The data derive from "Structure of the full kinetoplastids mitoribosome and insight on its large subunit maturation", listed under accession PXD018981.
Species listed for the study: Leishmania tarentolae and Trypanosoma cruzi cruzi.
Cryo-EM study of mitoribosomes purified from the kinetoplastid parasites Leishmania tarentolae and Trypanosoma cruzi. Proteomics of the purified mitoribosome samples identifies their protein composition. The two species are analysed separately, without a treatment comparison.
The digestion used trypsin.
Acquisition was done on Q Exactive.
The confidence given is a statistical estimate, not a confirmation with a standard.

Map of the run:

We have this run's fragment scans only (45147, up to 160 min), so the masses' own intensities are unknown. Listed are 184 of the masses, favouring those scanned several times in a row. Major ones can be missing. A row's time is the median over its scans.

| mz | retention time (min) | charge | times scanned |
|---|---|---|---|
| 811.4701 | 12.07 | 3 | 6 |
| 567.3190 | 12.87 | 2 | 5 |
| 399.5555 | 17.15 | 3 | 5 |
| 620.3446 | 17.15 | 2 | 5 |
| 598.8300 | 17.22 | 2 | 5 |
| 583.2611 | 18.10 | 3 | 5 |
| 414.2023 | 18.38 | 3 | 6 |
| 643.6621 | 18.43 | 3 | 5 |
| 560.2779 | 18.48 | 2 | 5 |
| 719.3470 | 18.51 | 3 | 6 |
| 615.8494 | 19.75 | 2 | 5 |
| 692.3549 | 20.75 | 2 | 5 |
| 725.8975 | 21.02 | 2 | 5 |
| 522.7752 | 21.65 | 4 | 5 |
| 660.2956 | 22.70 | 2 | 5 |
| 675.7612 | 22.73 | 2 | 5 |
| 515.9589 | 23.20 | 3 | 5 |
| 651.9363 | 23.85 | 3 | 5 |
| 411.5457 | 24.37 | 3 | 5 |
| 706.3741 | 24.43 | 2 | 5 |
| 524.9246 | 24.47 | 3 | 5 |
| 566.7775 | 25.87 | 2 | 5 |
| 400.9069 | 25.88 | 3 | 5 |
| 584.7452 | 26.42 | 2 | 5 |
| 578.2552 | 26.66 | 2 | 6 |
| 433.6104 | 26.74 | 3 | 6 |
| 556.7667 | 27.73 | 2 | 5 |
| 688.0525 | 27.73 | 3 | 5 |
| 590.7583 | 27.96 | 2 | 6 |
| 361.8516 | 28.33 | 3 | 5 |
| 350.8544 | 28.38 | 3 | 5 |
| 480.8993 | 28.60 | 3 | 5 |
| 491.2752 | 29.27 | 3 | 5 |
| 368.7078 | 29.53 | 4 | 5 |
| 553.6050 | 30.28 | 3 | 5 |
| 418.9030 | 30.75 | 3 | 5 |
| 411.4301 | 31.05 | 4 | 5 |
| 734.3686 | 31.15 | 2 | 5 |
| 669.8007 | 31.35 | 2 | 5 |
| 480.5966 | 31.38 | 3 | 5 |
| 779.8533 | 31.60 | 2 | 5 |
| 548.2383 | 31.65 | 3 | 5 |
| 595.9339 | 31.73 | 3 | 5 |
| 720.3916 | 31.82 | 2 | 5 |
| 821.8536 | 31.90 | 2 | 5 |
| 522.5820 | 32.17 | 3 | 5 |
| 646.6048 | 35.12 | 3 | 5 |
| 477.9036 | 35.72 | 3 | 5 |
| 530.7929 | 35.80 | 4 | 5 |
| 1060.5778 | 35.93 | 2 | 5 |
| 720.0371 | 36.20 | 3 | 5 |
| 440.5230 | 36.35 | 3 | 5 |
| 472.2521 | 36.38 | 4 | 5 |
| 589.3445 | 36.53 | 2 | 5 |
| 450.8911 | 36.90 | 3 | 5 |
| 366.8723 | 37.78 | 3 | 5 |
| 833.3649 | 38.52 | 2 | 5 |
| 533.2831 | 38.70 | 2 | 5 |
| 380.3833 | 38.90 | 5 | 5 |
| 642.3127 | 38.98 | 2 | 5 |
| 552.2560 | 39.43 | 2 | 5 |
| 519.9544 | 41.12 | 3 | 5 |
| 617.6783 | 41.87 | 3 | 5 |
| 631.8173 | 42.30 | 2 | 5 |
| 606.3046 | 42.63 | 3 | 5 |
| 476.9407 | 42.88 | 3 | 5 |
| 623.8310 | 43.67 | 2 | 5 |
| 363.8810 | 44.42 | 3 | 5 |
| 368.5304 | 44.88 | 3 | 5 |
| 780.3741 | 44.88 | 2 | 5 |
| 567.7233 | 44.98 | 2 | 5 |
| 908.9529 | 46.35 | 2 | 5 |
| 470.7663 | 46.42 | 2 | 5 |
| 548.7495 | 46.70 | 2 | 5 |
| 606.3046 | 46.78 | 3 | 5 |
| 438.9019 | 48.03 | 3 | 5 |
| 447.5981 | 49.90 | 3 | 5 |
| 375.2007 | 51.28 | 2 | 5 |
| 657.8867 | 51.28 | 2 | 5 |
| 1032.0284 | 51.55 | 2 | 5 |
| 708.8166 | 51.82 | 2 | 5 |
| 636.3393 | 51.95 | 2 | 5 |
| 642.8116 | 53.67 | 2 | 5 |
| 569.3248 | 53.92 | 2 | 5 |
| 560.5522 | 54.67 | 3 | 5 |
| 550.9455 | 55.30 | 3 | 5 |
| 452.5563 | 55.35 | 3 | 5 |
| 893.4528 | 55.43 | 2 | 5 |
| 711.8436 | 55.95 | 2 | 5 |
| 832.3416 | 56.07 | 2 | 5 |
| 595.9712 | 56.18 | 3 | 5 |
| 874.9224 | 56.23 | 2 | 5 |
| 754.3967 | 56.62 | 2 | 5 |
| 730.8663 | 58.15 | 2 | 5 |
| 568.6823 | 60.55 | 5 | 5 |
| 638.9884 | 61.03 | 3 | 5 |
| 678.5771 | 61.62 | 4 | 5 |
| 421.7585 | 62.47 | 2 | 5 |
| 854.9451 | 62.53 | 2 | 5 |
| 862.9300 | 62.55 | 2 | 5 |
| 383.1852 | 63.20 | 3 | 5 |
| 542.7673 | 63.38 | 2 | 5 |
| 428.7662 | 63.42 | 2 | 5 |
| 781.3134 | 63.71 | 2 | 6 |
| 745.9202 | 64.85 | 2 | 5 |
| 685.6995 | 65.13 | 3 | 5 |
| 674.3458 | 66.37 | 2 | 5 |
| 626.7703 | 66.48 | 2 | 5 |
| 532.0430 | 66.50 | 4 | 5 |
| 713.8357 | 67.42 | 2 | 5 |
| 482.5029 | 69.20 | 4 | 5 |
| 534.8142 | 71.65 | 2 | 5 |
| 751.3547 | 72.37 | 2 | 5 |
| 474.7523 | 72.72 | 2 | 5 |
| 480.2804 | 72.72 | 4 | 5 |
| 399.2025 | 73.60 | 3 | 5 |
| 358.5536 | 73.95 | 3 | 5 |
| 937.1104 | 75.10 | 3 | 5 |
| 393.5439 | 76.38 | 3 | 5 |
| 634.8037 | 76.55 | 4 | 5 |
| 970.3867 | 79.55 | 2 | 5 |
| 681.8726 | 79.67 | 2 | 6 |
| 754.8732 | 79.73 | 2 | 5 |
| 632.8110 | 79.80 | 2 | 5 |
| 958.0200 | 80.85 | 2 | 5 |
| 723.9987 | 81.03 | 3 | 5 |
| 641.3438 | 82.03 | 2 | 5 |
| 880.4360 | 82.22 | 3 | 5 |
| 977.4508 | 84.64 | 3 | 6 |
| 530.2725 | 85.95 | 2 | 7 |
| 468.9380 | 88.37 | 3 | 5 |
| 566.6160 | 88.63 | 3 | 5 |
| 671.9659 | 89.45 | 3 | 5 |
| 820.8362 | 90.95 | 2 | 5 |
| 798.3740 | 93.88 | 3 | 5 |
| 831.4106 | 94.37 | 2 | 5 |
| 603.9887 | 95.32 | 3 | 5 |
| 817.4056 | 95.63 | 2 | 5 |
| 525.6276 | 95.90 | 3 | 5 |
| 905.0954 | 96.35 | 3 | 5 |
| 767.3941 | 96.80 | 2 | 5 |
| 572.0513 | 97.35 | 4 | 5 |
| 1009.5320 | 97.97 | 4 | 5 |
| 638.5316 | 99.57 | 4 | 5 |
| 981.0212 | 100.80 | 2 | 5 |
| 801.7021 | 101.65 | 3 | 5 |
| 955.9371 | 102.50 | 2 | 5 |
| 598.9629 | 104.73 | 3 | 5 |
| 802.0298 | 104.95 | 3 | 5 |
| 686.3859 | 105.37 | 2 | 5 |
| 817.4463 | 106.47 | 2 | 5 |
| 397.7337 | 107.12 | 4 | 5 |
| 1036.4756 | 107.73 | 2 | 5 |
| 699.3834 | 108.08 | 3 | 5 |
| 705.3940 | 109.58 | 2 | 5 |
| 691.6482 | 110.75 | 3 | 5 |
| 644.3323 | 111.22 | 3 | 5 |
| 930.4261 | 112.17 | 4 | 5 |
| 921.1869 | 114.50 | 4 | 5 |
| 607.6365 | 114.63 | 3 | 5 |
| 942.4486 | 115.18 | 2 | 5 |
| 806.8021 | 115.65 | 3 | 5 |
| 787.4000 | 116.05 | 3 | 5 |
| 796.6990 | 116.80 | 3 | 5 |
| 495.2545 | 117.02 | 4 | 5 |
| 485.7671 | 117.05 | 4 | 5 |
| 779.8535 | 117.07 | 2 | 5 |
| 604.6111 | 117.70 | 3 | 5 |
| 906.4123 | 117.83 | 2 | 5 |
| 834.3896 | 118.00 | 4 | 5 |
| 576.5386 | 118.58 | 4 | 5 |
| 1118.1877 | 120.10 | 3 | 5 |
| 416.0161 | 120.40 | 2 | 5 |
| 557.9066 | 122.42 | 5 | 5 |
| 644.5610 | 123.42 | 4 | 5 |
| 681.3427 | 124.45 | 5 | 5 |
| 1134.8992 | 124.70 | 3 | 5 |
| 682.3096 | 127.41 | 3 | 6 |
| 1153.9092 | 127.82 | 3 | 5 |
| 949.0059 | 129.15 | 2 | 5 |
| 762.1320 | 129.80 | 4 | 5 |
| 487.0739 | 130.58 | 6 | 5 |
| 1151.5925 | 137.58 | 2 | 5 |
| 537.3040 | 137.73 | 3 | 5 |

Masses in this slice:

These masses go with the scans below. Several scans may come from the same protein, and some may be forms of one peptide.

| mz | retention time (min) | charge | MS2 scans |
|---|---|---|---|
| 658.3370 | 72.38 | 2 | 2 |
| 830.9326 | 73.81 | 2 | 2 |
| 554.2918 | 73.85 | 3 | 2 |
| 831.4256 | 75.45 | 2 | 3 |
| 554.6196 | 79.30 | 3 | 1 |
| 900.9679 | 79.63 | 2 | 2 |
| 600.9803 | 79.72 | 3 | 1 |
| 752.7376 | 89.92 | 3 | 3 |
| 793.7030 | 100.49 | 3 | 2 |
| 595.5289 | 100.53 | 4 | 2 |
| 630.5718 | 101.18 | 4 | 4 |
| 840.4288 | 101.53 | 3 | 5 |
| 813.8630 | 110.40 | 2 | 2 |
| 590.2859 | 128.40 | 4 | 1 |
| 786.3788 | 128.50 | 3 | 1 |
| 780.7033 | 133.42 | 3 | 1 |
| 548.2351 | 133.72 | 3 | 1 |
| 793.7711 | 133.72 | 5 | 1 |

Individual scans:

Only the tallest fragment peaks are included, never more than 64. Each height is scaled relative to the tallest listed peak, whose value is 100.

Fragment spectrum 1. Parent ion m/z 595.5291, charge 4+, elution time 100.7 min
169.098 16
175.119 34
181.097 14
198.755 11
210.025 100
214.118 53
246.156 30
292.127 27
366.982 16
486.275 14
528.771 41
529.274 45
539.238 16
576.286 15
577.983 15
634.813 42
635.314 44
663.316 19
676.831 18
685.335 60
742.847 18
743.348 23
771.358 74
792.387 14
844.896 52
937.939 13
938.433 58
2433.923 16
Call: VNYQWFGDTPDERC[Carbamidomethyl]SHLVR, probability 99%
From: Uncharacterized protein (C3747_110g63, A0A2V2WDT7, Trypanosoma cruzi)
Assignments: 771.36 y13++, 685.34 y11++, 214.12 b2, 844.90 y14++, 529.27 y8++ isotope, 635.31 y10++ isotope, 634.81 y10++, 528.77 y8++, 175.12 y1, 292.13 int. YQ, 743.35 y12++ isotope, 676.83 y11-NH3++, 742.85 y12++, 937.94 y15++

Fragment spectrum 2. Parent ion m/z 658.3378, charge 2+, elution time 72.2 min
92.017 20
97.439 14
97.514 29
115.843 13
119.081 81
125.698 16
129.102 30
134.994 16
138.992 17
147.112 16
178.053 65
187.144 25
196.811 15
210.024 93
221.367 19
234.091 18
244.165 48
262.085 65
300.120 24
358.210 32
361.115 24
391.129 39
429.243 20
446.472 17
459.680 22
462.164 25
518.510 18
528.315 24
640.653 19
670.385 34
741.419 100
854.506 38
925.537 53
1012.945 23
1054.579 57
Call: TC[Carbamidomethyl]EALAAAVANPK, probability 99%
From: Uncharacterized protein (C3747_110g63, A0A2V2WDT7, Trypanosoma cruzi)
Assignments: 741.42 y8, 262.09 b2, 1054.58 y11, 925.54 y10, 244.17 y2, 391.13 b3, 854.51 y9, 670.39 y7, 358.21 y3, 129.10 y1-H2O, 462.16 b4, 361.12 int. C[Carbamidomethyl]EA, 528.32 y5, 429.24 y4, 234.09 a2, 147.11 y1

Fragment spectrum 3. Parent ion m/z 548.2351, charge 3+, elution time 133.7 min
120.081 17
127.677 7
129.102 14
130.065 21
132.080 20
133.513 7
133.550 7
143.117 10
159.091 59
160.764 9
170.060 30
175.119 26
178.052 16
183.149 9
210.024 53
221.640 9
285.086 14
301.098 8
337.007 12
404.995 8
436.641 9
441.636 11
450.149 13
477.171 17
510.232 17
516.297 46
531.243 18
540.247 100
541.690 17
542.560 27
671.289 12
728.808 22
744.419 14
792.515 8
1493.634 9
Call: WDFDPAEVEPIMR with a calcium ion in place of two protons (+37.947 Da); the site is not settled, probability 90%
From: Uncharacterized protein (C3747_110g63, A0A2V2WDT7, Trypanosoma cruzi)
Assignments: 540.25 y9++, 159.09 imm. W, 516.30 y4, 542.56 p-NH3+++, 175.12 y1, 728.81 y12++, 531.24 y9-H2O++, 120.08 imm. F, 671.29 y11++

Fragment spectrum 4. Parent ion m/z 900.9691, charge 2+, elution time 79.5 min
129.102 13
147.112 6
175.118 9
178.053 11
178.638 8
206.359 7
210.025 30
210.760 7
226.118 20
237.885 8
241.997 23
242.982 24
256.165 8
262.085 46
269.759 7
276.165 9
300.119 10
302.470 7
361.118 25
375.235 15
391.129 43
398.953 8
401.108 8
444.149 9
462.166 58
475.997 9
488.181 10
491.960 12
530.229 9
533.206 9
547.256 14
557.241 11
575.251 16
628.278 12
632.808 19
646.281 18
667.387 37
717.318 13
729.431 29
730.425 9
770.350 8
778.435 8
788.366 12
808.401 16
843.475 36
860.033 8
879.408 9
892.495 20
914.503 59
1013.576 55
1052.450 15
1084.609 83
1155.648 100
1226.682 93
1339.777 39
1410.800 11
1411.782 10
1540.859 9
Compared with scan 2, this peptide measures about 485.26 Da heavier. Recurring here: that scan's b2, b3 and b4. Moved by the same mass: scan 2's y2 to 729.43 (y6 here), y3 to 843.48 (y7 here), y4 to 914.50 (y8 here), y5 to 1013.58 (y9 here), y7 to 1155.65 (y11 here).
Call: TC[Carbamidomethyl]EALAAAVANPKEVTR, probability 99%
From: Uncharacterized protein (C3747_110g63, A0A2V2WDT7, Trypanosoma cruzi)
Assignments: 1155.65 y11, 1226.68 y12, 1084.61 y10, 914.50 y8, 462.17 b4, 1013.58 y9, 262.09 b2, 391.13 b3, 1339.78 y13, 843.48 y7, 729.43 y6, 361.12 int. C[Carbamidomethyl]EA, 646.28 b6, 575.25 b5, 375.24 y3, 547.26 a5, 717.32 b7, 628.28 b6-H2O, 788.37 b8, 1410.80 y14, 557.24 b5-H2O, 444.15 b4-H2O, 276.17 y2, 175.12 y1, 770.35 b8-H2O, 256.17 int. ALA

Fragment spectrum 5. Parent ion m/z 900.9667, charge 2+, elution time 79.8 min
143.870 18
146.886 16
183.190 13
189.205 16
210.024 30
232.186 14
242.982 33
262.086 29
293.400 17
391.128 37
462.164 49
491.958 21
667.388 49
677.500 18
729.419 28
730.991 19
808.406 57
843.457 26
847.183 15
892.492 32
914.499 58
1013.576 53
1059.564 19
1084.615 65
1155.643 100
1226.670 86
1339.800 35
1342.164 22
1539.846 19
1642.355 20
The same precursor as scan 4 and at about the same time. Recurring here: that scan's b4, y6, y7, y8, y9, y10, y11 and y12.
Call: TC[Carbamidomethyl]EALAAAVANPKEVTR, probability 99%
From: Uncharacterized protein (C3747_110g63, A0A2V2WDT7, Trypanosoma cruzi)
Assignments: 1155.64 y11, 1226.67 y12, 1084.62 y10, 914.50 y8, 1013.58 y9, 462.16 b4, 391.13 b3, 262.09 b2, 729.42 y6, 843.46 y7, 1539.85 y15

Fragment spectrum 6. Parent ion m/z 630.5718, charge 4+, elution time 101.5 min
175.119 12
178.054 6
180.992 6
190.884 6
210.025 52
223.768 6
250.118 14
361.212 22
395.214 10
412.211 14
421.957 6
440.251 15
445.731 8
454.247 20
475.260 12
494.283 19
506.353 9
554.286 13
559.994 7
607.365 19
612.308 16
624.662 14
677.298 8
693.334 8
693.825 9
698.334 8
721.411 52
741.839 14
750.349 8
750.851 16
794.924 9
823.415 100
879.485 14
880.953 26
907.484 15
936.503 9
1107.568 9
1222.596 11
Call: TRHVLNWLNYDGNLPNHNSVR, probability 99%
From: Uncharacterized protein (C3747_110g63, A0A2V2WDT7, Trypanosoma cruzi)
Assignments: 823.42 y7, 721.41 b6, 361.21 b6++, 454.25 b7++, 494.28 b4, 607.37 b5, 907.48 b7, 412.21 y7++, 741.84 y13-NH3++, 554.29 y10++, 175.12 y1, 475.26 y4, 1222.60 y11, 395.21 b3, 1107.57 y10, 936.50 y8, 698.33 b11-NH3++, 750.35 y13++, 693.33 y12++, 445.73 b7-NH3++

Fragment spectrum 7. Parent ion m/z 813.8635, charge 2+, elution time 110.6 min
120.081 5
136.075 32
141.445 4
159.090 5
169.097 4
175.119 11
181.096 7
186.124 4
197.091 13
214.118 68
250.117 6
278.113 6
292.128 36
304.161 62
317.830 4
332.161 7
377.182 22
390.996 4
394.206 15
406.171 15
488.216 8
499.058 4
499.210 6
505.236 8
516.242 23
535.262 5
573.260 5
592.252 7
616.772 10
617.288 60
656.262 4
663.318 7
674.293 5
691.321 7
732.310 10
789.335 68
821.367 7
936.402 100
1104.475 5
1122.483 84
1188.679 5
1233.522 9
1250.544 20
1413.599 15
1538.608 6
Call: VNYQWFGDTPDER, probability 99%
From: Uncharacterized protein (C3747_110g63, A0A2V2WDT7, Trypanosoma cruzi)
Assignments: 936.40 y8, 1122.48 y9, 214.12 b2, 789.34 y7, 304.16 y2, 617.29 y5, 292.13 int. YQ, 136.08 imm. Y, 516.24 y4, 377.18 b3, 1250.54 y10, 1413.60 y11, 406.17 int. NYQ, 197.09 b2-NH3, 175.12 y1, 616.77 y10-H2O++, 732.31 y6, 1233.52 y10-NH3, 505.24 b4, 488.22 b4-NH3, 691.32 b5, 592.25 int. NYQW, 821.37 b6-NH3, 278.11 int. NY, 250.12 int. NY-CO, 499.21 y4-NH3, 159.09 imm. W, 1104.48 y9-H2O, 674.29 b5-NH3, 120.08 imm. F, 186.12 a2

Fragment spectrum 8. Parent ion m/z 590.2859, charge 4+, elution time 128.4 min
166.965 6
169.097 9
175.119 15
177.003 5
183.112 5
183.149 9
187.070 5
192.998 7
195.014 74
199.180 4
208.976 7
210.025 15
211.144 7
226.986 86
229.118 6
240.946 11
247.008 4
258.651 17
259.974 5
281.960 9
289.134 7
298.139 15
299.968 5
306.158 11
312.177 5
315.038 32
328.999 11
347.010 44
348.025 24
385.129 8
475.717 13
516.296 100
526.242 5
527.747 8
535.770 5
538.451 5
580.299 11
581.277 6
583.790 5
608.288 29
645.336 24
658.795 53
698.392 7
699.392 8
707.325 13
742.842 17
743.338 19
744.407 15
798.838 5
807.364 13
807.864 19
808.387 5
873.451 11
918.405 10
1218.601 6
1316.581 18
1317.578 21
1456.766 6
Call: C[Carbamidomethyl]SHLVRWDFDPAEVEPIMR as its M+1 isotope, probability 99%
From: Uncharacterized protein (C3747_110g63, A0A2V2WDT7, Trypanosoma cruzi)
Assignments: 516.30 y4, 658.80 b10++, 645.34 y5, 1317.58 b10 isotope, 743.34 b12++ isotope, 807.86 b13++ isotope, 1316.58 b10, 742.84 b12++, 258.65 y4++, 744.41 y6, 175.12 y1, 298.14 int. PAE, 807.36 b13++, 707.33 b11++, 306.16 y2, 873.45 y7, 527.75 b8++, 385.13 b3, 289.13 y2-NH3, 798.84 b13-NH3++

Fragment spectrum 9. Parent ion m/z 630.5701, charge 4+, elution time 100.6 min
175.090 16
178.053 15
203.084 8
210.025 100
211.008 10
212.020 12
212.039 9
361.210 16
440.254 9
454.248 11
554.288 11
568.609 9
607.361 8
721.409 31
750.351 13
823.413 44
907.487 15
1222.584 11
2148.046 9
Same precursor as scan 6. Shared peaks include that scan's b6, b6++, b7, b7++, y7, y10++, y11 and y13++.
Call: TRHVLNWLNYDGNLPNHNSVR, probability 90%
From: Uncharacterized protein (C3747_110g63, A0A2V2WDT7, Trypanosoma cruzi)
Assignments: 823.41 y7, 721.41 b6, 361.21 b6++, 907.49 b7, 750.35 y13++, 554.29 y10++, 1222.58 y11, 454.25 b7++, 607.36 b5

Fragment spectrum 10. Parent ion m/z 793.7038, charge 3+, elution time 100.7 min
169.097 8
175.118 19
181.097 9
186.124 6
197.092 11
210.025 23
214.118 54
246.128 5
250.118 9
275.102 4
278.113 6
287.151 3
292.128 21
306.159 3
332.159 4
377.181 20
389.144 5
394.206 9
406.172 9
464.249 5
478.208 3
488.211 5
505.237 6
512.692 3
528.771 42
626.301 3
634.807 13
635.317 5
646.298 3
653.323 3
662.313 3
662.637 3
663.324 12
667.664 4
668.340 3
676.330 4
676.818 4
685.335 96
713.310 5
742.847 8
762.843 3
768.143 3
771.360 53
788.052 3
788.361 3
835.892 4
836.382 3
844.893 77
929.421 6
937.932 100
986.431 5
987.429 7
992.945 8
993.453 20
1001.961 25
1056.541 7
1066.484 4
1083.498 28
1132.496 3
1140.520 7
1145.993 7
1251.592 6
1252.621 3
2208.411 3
Same neutral mass as scan 1, at another charge and at about the same time. The peaks in common include that scan's y1, y8++, y10++, y11++, y12++, y13++, y14++ and y15++.
Call: VNYQWFGDTPDERC[Carbamidomethyl]SHLVR, probability 99%
From: Uncharacterized protein (C3747_110g63, A0A2V2WDT7, Trypanosoma cruzi)
Assignments: 937.93 y15++, 685.34 y11++, 844.89 y14++, 214.12 b2, 771.36 y13++, 528.77 y8++, 1083.50 y17++, 1001.96 y16++, 292.13 int. YQ, 993.45 y16-NH3++, 377.18 b3, 175.12 y1, 634.81 y10++, 197.09 b2-NH3, 250.12 int. NY-CO, 406.17 int. NYQ, 992.95 y16-H2O++, 742.85 y12++, 1056.54 y8, 1140.52 y18++, 1251.59 y10-NH3, 278.11 int. NY, 505.24 b4, 186.12 a2, 929.42 y15-NH3++, 464.25 y7++, 488.21 b4-NH3, 835.89 y14-H2O++, 676.33 y11-H2O++, 676.82 y11-NH3++, 626.30 y10-NH3++, 762.84 y13-NH3++, 836.38 y14-NH3++, 478.21 int. YQW

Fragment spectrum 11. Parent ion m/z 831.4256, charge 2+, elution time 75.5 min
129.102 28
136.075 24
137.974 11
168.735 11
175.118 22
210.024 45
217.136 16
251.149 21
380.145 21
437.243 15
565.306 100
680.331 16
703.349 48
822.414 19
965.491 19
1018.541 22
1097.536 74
Call: MLNERPLQN[Deamidated]QYVR, probability 90%
From: Uncharacterized protein (C3747_110g63, A0A2V2WDT7, Trypanosoma cruzi)
Assignments: 565.31 y4, 1097.54 b9, 136.08 imm. Y, 175.12 y1, 965.49 b8-NH3, 822.41 p-H2O++, 217.14 a2, 680.33 y5

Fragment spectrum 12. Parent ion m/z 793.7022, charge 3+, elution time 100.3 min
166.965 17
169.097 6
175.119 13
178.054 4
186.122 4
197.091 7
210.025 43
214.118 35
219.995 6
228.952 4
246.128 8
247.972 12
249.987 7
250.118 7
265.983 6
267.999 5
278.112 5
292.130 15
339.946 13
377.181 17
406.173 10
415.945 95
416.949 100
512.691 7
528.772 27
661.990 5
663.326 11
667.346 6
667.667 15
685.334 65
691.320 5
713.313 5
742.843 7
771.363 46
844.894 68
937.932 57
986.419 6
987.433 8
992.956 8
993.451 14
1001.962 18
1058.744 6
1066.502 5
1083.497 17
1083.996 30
The same neutral mass as scan 1, at another charge and at about the same time. The peaks in common include that scan's b2, y1, y8++, y11++, y12++, y13++, y14++ and y15++.
Call: VNYQWFGDTPDERC[Carbamidomethyl]SHLVR, probability 99%
From: Uncharacterized protein (C3747_110g63, A0A2V2WDT7, Trypanosoma cruzi)
Assignments: 844.89 y14++, 685.33 y11++, 937.93 y15++, 771.36 y13++, 214.12 b2, 1084.00 y17++ isotope, 528.77 y8++, 1001.96 y16++, 377.18 b3, 1083.50 y17++, 292.13 int. YQ, 993.45 y16-NH3++, 175.12 y1, 663.33 a5, 406.17 int. NYQ, 992.96 y16-H2O++, 742.84 y12++, 250.12 int. NY-CO, 197.09 b2-NH3, 691.32 b5, 278.11 int. NY, 186.12 a2

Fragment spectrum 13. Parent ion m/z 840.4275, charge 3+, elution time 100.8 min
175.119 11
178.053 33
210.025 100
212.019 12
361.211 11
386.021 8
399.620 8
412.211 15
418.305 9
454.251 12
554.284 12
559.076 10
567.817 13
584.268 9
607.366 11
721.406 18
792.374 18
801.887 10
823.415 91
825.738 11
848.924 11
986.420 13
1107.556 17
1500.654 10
Same neutral mass as scan 6, in a different charge state. Recurring here: scan 6's b6, b6++, b7++, y1, y7, y7++, y10 and y10++.
Call: TRHVLNWLNYDGNLPNHNSVR, probability 90%
From: Uncharacterized protein (C3747_110g63, A0A2V2WDT7, Trypanosoma cruzi)
Assignments: 823.42 y7, 792.37 b13++, 721.41 b6, 1107.56 y10, 412.21 y7++, 567.82 b9++, 554.28 y10++, 454.25 b7++, 848.92 b14++, 607.37 b5, 175.12 y1, 361.21 b6++

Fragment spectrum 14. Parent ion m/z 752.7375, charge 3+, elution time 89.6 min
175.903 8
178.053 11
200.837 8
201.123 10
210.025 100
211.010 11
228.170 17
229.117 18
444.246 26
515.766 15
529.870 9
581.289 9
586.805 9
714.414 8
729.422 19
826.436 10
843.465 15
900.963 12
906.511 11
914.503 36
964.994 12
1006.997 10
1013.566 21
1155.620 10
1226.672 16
Against scan 4, this peptide measures about 455.27 Da heavier. Recurring here: that scan's y6, y7, y8, y9 and y12.
Call: EVVKTC[Carbamidomethyl]EALAAAVANPKEVTR, probability 90%
From: Uncharacterized protein (C3747_110g63, A0A2V2WDT7, Trypanosoma cruzi)
Assignments: 914.50 y8, 1013.57 y9, 729.42 y6, 229.12 b2, 228.17 int. VK, 1226.67 y12, 515.77 b9++, 843.47 y7, 900.96 y17++, 201.12 a2, 826.44 y7-NH3, 586.81 b11++

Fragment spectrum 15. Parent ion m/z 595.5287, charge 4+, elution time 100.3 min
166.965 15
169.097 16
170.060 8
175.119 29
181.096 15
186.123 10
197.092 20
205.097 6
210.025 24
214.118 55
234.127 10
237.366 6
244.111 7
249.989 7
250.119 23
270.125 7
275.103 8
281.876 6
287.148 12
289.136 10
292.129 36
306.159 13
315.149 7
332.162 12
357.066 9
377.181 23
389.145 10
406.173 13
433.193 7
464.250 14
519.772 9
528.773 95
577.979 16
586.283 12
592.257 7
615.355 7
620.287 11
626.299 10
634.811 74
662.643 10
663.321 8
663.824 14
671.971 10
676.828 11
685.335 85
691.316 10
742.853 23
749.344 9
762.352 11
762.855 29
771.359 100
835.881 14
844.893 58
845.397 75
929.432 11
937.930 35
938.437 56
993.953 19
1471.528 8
Same neutral mass as scan 12, at another charge and at about the same time. Recurring here: scan 12's b5, y1, y8++, y11++, y12++, y13++, y14++ and y15++.
Call: VNYQWFGDTPDERC[Carbamidomethyl]SHLVR, probability 99%
From: Uncharacterized protein (C3747_110g63, A0A2V2WDT7, Trypanosoma cruzi)
Assignments: 771.36 y13++, 528.77 y8++, 685.34 y11++, 845.40 y14++ isotope, 634.81 y10++, 844.89 y14++, 938.44 y15++ isotope, 214.12 b2, 292.13 int. YQ, 937.93 y15++, 175.12 y1, 377.18 b3, 742.85 y12++, 197.09 b2-NH3, 835.88 y14-H2O++, 464.25 y7++, 406.17 int. NYQ, 586.28 y9++, 676.83 y11-NH3++, 762.35 y13-H2O++, 186.12 a2, 691.32 b5, 626.30 y10-NH3++, 663.32 a5, 205.10 int. FG

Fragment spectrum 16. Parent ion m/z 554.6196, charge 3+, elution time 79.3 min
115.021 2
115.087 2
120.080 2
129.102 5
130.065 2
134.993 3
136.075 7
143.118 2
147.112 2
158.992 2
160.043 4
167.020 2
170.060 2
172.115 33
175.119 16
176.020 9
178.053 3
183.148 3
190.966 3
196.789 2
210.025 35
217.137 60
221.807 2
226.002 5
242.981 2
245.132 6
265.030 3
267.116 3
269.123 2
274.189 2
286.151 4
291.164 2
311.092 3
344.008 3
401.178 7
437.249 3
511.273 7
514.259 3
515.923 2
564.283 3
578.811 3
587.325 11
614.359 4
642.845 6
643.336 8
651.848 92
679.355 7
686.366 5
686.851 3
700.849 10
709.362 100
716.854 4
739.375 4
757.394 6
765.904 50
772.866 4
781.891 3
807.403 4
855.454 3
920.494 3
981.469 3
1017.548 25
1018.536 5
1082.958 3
Call: MLN[Deamidated]ERPLQNQYVR, probability 99%
From: Uncharacterized protein (C3747_110g63, A0A2V2WDT7, Trypanosoma cruzi)
Assignments: 709.36 y11++, 651.85 y10++, 217.14 a2, 765.90 y12++, 1017.55 y8, 175.12 y1, 587.33 y9++, 700.85 y11-NH3++, 643.34 y10-NH3++, 136.08 imm. Y, 679.36 y5, 401.18 int. N[Deamidated]ER, 757.39 y12-NH3++, 245.13 b2, 642.85 y10-H2O++, 286.15 int. ER, 807.40 y6, 514.26 int. LN[Deamidated]ER, 920.49 y7, 578.81 y9-NH3++, 437.25 y3, 274.19 y2

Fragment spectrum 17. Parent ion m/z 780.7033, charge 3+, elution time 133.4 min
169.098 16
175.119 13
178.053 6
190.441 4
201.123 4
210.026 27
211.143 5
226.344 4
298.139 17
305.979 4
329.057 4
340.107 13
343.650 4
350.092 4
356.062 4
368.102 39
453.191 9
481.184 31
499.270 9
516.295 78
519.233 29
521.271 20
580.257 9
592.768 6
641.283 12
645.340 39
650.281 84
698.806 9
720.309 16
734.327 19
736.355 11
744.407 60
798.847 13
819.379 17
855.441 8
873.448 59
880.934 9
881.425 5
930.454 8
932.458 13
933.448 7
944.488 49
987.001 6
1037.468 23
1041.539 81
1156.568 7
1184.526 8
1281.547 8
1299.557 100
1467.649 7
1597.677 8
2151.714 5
Call: C[Pyro-carbamidomethyl]SHLVRWDFDPAEVEPIMR, probability 70%
From: Uncharacterized protein (C3747_110g63, A0A2V2WDT7, Trypanosoma cruzi), if the peptide is right
Assignments: 1299.56 b10, 650.28 b10++, 1041.54 y9, 516.30 y4, 744.41 y6, 873.45 y7, 944.49 y8, 645.34 y5, 368.10 b3, 481.18 b4, 519.23 b8++, 1037.47 b8, 521.27 y9++, 734.33 b12++, 298.14 int. PAE, 169.10 int. PA, 798.85 b13++, 175.12 y1, 340.11 a3, 641.28 b10-H2O++, 736.36 b6, 880.93 y14++, 453.19 a4, 580.26 b5, 499.27 y4-NH3, 698.81 b11++, 930.45 y15++, 1184.53 b9, 1281.55 b10-H2O, 855.44 y7-H2O, 1467.65 b12, 1156.57 y10, 592.77 b9++, 987.00 y16++, 211.14 int. PI, 350.09 b3-H2O

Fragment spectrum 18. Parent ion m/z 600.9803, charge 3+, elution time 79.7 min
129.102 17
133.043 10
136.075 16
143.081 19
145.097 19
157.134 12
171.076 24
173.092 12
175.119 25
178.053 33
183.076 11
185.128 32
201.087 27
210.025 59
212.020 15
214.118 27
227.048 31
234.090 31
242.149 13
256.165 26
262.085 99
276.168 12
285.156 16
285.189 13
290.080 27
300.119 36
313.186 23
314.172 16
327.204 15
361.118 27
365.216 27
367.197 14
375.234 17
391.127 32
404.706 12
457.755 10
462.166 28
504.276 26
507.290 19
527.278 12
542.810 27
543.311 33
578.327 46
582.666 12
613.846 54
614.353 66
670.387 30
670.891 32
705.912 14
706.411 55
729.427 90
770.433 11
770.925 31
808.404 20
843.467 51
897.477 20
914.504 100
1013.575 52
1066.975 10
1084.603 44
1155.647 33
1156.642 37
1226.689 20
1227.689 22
Same neutral mass as scan 5, in a different charge state and at about the same time. Shared peaks include that scan's b4, y6, y7, y8, y9, y10, y11 and y12.
Call: TC[Carbamidomethyl]EALAAAVANPKEVTR, probability 99%
From: Uncharacterized protein (C3747_110g63, A0A2V2WDT7, Trypanosoma cruzi)
Assignments: 914.50 y8, 262.09 b2, 729.43 y6, 614.35 y5-H2O, 613.85 y12++, 1013.58 y9, 843.47 y7, 578.33 y11++, 1084.60 y10, 1156.64 y11 isotope, 543.31 y10++ isotope, 1155.65 y11, 185.13 int. AL, 391.13 b3, 670.89 y13++ isotope, 234.09 a2, 670.39 y13++, 462.17 b4, 201.09 int. EA, 214.12 int. AAA, 361.12 int. C[Carbamidomethyl]EA, 542.81 y10++, 290.08 int. C[Carbamidomethyl]E, 365.22 y6++, 256.17 int. ALA, 504.28 y4, 175.12 y1, 313.19 int. AAAV, 1227.69 y12 isotope, 897.48 y8-NH3, 1226.69 y12, 507.29 y9++, 143.08 int. AA, 375.23 y3, 285.16 int. VAN, 314.17 int. EAL, 327.20 int. ALAA, 705.91 y14++, 242.15 int. AAV, 276.17 y2, 173.09 int. EA-CO, 157.13 int. AL-CO, 770.43 y15++, 183.08 int. EA-H2O, 457.76 y8++, 133.04 imm. C(cam)

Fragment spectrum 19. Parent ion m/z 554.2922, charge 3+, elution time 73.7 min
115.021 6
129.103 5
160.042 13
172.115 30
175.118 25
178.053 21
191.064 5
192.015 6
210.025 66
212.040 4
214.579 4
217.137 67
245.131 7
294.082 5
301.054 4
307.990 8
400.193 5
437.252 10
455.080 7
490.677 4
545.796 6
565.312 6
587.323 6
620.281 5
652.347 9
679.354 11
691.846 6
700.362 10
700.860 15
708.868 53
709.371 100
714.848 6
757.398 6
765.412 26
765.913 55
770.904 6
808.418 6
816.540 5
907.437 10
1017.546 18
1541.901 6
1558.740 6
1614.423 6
Against scan 11, the neutral mass is about 0.98 Da lighter. Shared peaks include that scan's y1 and y4. Moved by the same mass: that scan's y5 to 679.35.
Call: MLNERPLQNQYVR, probability 99%
From: Uncharacterized protein (C3747_110g63, A0A2V2WDT7, Trypanosoma cruzi)
Assignments: 217.14 a2, 708.87 y11++, 765.41 y12++, 175.12 y1, 1017.55 y8, 700.86 y11-NH3++ isotope, 679.35 y5, 437.25 y3, 700.36 y11-NH3++, 245.13 b2, 587.32 y9++, 565.31 y4, 400.19 int. NER

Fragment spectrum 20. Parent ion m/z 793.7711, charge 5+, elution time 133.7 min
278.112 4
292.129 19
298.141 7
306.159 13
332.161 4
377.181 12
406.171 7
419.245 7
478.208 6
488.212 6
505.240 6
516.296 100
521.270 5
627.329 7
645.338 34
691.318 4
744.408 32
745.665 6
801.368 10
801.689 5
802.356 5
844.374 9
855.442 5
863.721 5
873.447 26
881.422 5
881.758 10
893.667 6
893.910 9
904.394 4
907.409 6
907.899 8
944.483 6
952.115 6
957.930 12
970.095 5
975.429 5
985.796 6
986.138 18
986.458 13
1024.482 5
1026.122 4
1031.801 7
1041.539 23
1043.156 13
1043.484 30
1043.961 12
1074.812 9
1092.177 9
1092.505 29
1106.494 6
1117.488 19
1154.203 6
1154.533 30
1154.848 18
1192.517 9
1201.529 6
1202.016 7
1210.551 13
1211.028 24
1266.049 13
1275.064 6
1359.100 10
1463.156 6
Relative to scan 7, the neutral mass is about 2338.11 Da heavier. The peaks in common include scan 7's b3, b4 and b5.
Call: VNYQWFGDTPDERC[Carbamidomethyl]SHLVRWDFDPAEVEPIMR, probability 90%
From: Uncharacterized protein (C3747_110g63, A0A2V2WDT7, Trypanosoma cruzi)
Assignments: 516.30 y4, 645.34 y5, 744.41 y6, 1043.48 y26+++ isotope, 1092.51 y27+++ isotope, 873.45 y7, 1041.54 y9, 292.13 int. YQ, 986.14 y24+++ isotope, 1043.16 y26+++, 306.16 y2, 377.18 b3, 881.76 y21+++ isotope, 1092.18 y27+++, 406.17 int. NYQ, 298.14 int. PAE, 419.25 y3, 627.33 y5-H2O, 488.21 b4-NH3, 944.48 y8, 985.80 y24+++, 952.12 y23+++, 478.21 int. YQW, 505.24 b4, 1154.20 y28+++, 975.43 b23+++, 521.27 y9++, 855.44 y7-H2O, 881.42 y21+++, 691.32 b5, 278.11 int. NY

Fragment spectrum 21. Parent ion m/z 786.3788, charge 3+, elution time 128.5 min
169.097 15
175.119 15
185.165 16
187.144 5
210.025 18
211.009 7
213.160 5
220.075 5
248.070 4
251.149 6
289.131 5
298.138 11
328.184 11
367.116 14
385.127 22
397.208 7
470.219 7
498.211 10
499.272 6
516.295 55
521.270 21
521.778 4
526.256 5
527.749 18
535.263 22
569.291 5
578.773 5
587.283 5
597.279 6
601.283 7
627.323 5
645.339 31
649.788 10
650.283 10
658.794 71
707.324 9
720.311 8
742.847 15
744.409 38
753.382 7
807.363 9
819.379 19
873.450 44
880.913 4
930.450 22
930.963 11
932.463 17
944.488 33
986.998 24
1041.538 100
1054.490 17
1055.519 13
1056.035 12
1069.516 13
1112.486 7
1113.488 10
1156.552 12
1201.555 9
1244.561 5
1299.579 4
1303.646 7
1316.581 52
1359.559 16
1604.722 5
Compared with scan 20, this peptide measures about 1607.70 Da lighter. Shared peaks include that scan's y4, y5, y6, y7, y8, y9 and y9++.
Call: C[Carbamidomethyl]SHLVRWDFDPAEVEPIMR, probability 99%
From: Uncharacterized protein (C3747_110g63, A0A2V2WDT7, Trypanosoma cruzi)
Assignments: 1041.54 y9, 658.79 b10++, 516.30 y4, 1316.58 b10, 873.45 y7, 744.41 y6, 944.49 y8, 645.34 y5, 987.00 y16++, 385.13 b3, 930.45 y15++, 521.27 y9++, 527.75 b8++, 1054.49 b8, 185.17 int. LV-CO, 175.12 y1, 742.85 b12++, 169.10 int. PA, 367.12 b3-H2O, 1055.52 y17++, 1156.55 y10, 298.14 int. PAE, 650.28 b10-NH3++, 498.21 b4, 649.79 b10-H2O++, 707.32 b11++, 1201.56 b9, 807.36 b13++, 601.28 b9++, 470.22 a4, 753.38 b6, 397.21 int. PAEV, 1303.65 y11, 597.28 b5, 251.15 int. HL, 499.27 y4-NH3, 289.13 y2-NH3, 213.16 int. LV, 627.32 y5-H2O, 1604.72 y13, 220.08 a2, 880.91 y14++, 248.07 b2

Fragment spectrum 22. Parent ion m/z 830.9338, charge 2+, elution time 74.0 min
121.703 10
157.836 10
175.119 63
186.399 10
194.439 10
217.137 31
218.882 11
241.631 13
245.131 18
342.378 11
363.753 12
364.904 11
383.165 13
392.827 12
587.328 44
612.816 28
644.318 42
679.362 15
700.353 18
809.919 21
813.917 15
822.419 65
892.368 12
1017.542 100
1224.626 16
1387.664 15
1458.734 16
Same neutral mass as scan 19, in a different charge state and at about the same time. Recurring here: that scan's b2, y1, y5, y8 and y9++.
Call: MLNERPLQNQYVR, probability 99%
From: Uncharacterized protein (C3747_110g63, A0A2V2WDT7, Trypanosoma cruzi)
Assignments: 1017.54 y8, 822.42 p-NH3++, 175.12 y1, 587.33 y9++, 644.32 b5, 217.14 a2, 612.82 b10++, 245.13 b2, 700.35 y11-NH3++, 1224.63 b10, 679.36 y5, 1387.66 b11

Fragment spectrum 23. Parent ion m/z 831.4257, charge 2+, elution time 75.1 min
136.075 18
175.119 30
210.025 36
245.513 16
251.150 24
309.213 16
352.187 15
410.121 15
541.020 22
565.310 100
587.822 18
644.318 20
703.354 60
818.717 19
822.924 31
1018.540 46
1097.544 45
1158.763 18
Same precursor as scan 11 and at about the same time. The peaks in common include scan 11's b9, y1 and y4.
Call: MLNERPLQN[Deamidated]QYVR, probability 75%
From: Uncharacterized protein (C3747_110g63, A0A2V2WDT7, Trypanosoma cruzi), if the peptide is right
Assignments: 565.31 y4, 1018.54 y8, 1097.54 b9, 175.12 y1, 644.32 b5, 136.08 imm. Y, 587.82 y9++

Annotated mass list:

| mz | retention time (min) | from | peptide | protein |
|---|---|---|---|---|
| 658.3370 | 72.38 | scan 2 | TC[Carbamidomethyl]EALAAAVANPK | Uncharacterized protein (A0A2V2WDT7) |
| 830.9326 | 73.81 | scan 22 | MLNERPLQNQYVR | Uncharacterized protein (A0A2V2WDT7) |
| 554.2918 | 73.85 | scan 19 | MLNERPLQNQYVR | Uncharacterized protein (A0A2V2WDT7) |
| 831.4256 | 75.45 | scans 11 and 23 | MLNERPLQN[Deamidated]QYVR | Uncharacterized protein (A0A2V2WDT7) |
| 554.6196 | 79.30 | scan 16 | MLN[Deamidated]ERPLQNQYVR | Uncharacterized protein (A0A2V2WDT7) |
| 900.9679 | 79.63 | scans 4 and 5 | TC[Carbamidomethyl]EALAAAVANPKEVTR | Uncharacterized protein (A0A2V2WDT7) |
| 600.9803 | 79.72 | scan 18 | TC[Carbamidomethyl]EALAAAVANPKEVTR | Uncharacterized protein (A0A2V2WDT7) |
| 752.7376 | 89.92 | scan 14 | EVVKTC[Carbamidomethyl]EALAAAVANPKEVTR | Uncharacterized protein (A0A2V2WDT7) |
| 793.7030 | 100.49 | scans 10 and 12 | VNYQWFGDTPDERC[Carbamidomethyl]SHLVR | Uncharacterized protein (A0A2V2WDT7) |
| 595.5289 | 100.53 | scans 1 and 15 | VNYQWFGDTPDERC[Carbamidomethyl]SHLVR | Uncharacterized protein (A0A2V2WDT7) |
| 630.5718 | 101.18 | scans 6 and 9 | TRHVLNWLNYDGNLPNHNSVR | Uncharacterized protein (A0A2V2WDT7) |
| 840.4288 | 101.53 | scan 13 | TRHVLNWLNYDGNLPNHNSVR | Uncharacterized protein (A0A2V2WDT7) |
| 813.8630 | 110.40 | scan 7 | VNYQWFGDTPDER | Uncharacterized protein (A0A2V2WDT7) |
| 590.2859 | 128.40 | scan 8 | C[Carbamidomethyl]SHLVRWDFDPAEVEPIMR as its M+1 isotope | Uncharacterized protein (A0A2V2WDT7) |
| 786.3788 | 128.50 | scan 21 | C[Carbamidomethyl]SHLVRWDFDPAEVEPIMR | Uncharacterized protein (A0A2V2WDT7) |
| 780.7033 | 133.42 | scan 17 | C[Pyro-carbamidomethyl]SHLVRWDFDPAEVEPIMR (uncertain) | Uncharacterized protein (A0A2V2WDT7), if the peptide is right |
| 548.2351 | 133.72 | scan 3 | WDFDPAEVEPIMR + a calcium ion in place of two protons (+37.947 Da) (site open) | Uncharacterized protein (A0A2V2WDT7) |
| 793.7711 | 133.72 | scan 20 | VNYQWFGDTPDERC[Carbamidomethyl]SHLVRWDFDPAEVEPIMR | Uncharacterized protein (A0A2V2WDT7) |

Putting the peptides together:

- Scans 1, 2, 3, 4, 5, 6, 7, 8, 9, 10, 11, 12, 13, 14, 15, 16, 18, 19, 20, 21 and 22: 10 peptides of Uncharacterized protein (C3747_110g63, A0A2V2WDT7, Trypanosoma cruzi). These scans cover residues 208-273 and 276-296 of its 341 residues. Scans 17 and 23 may belong here too.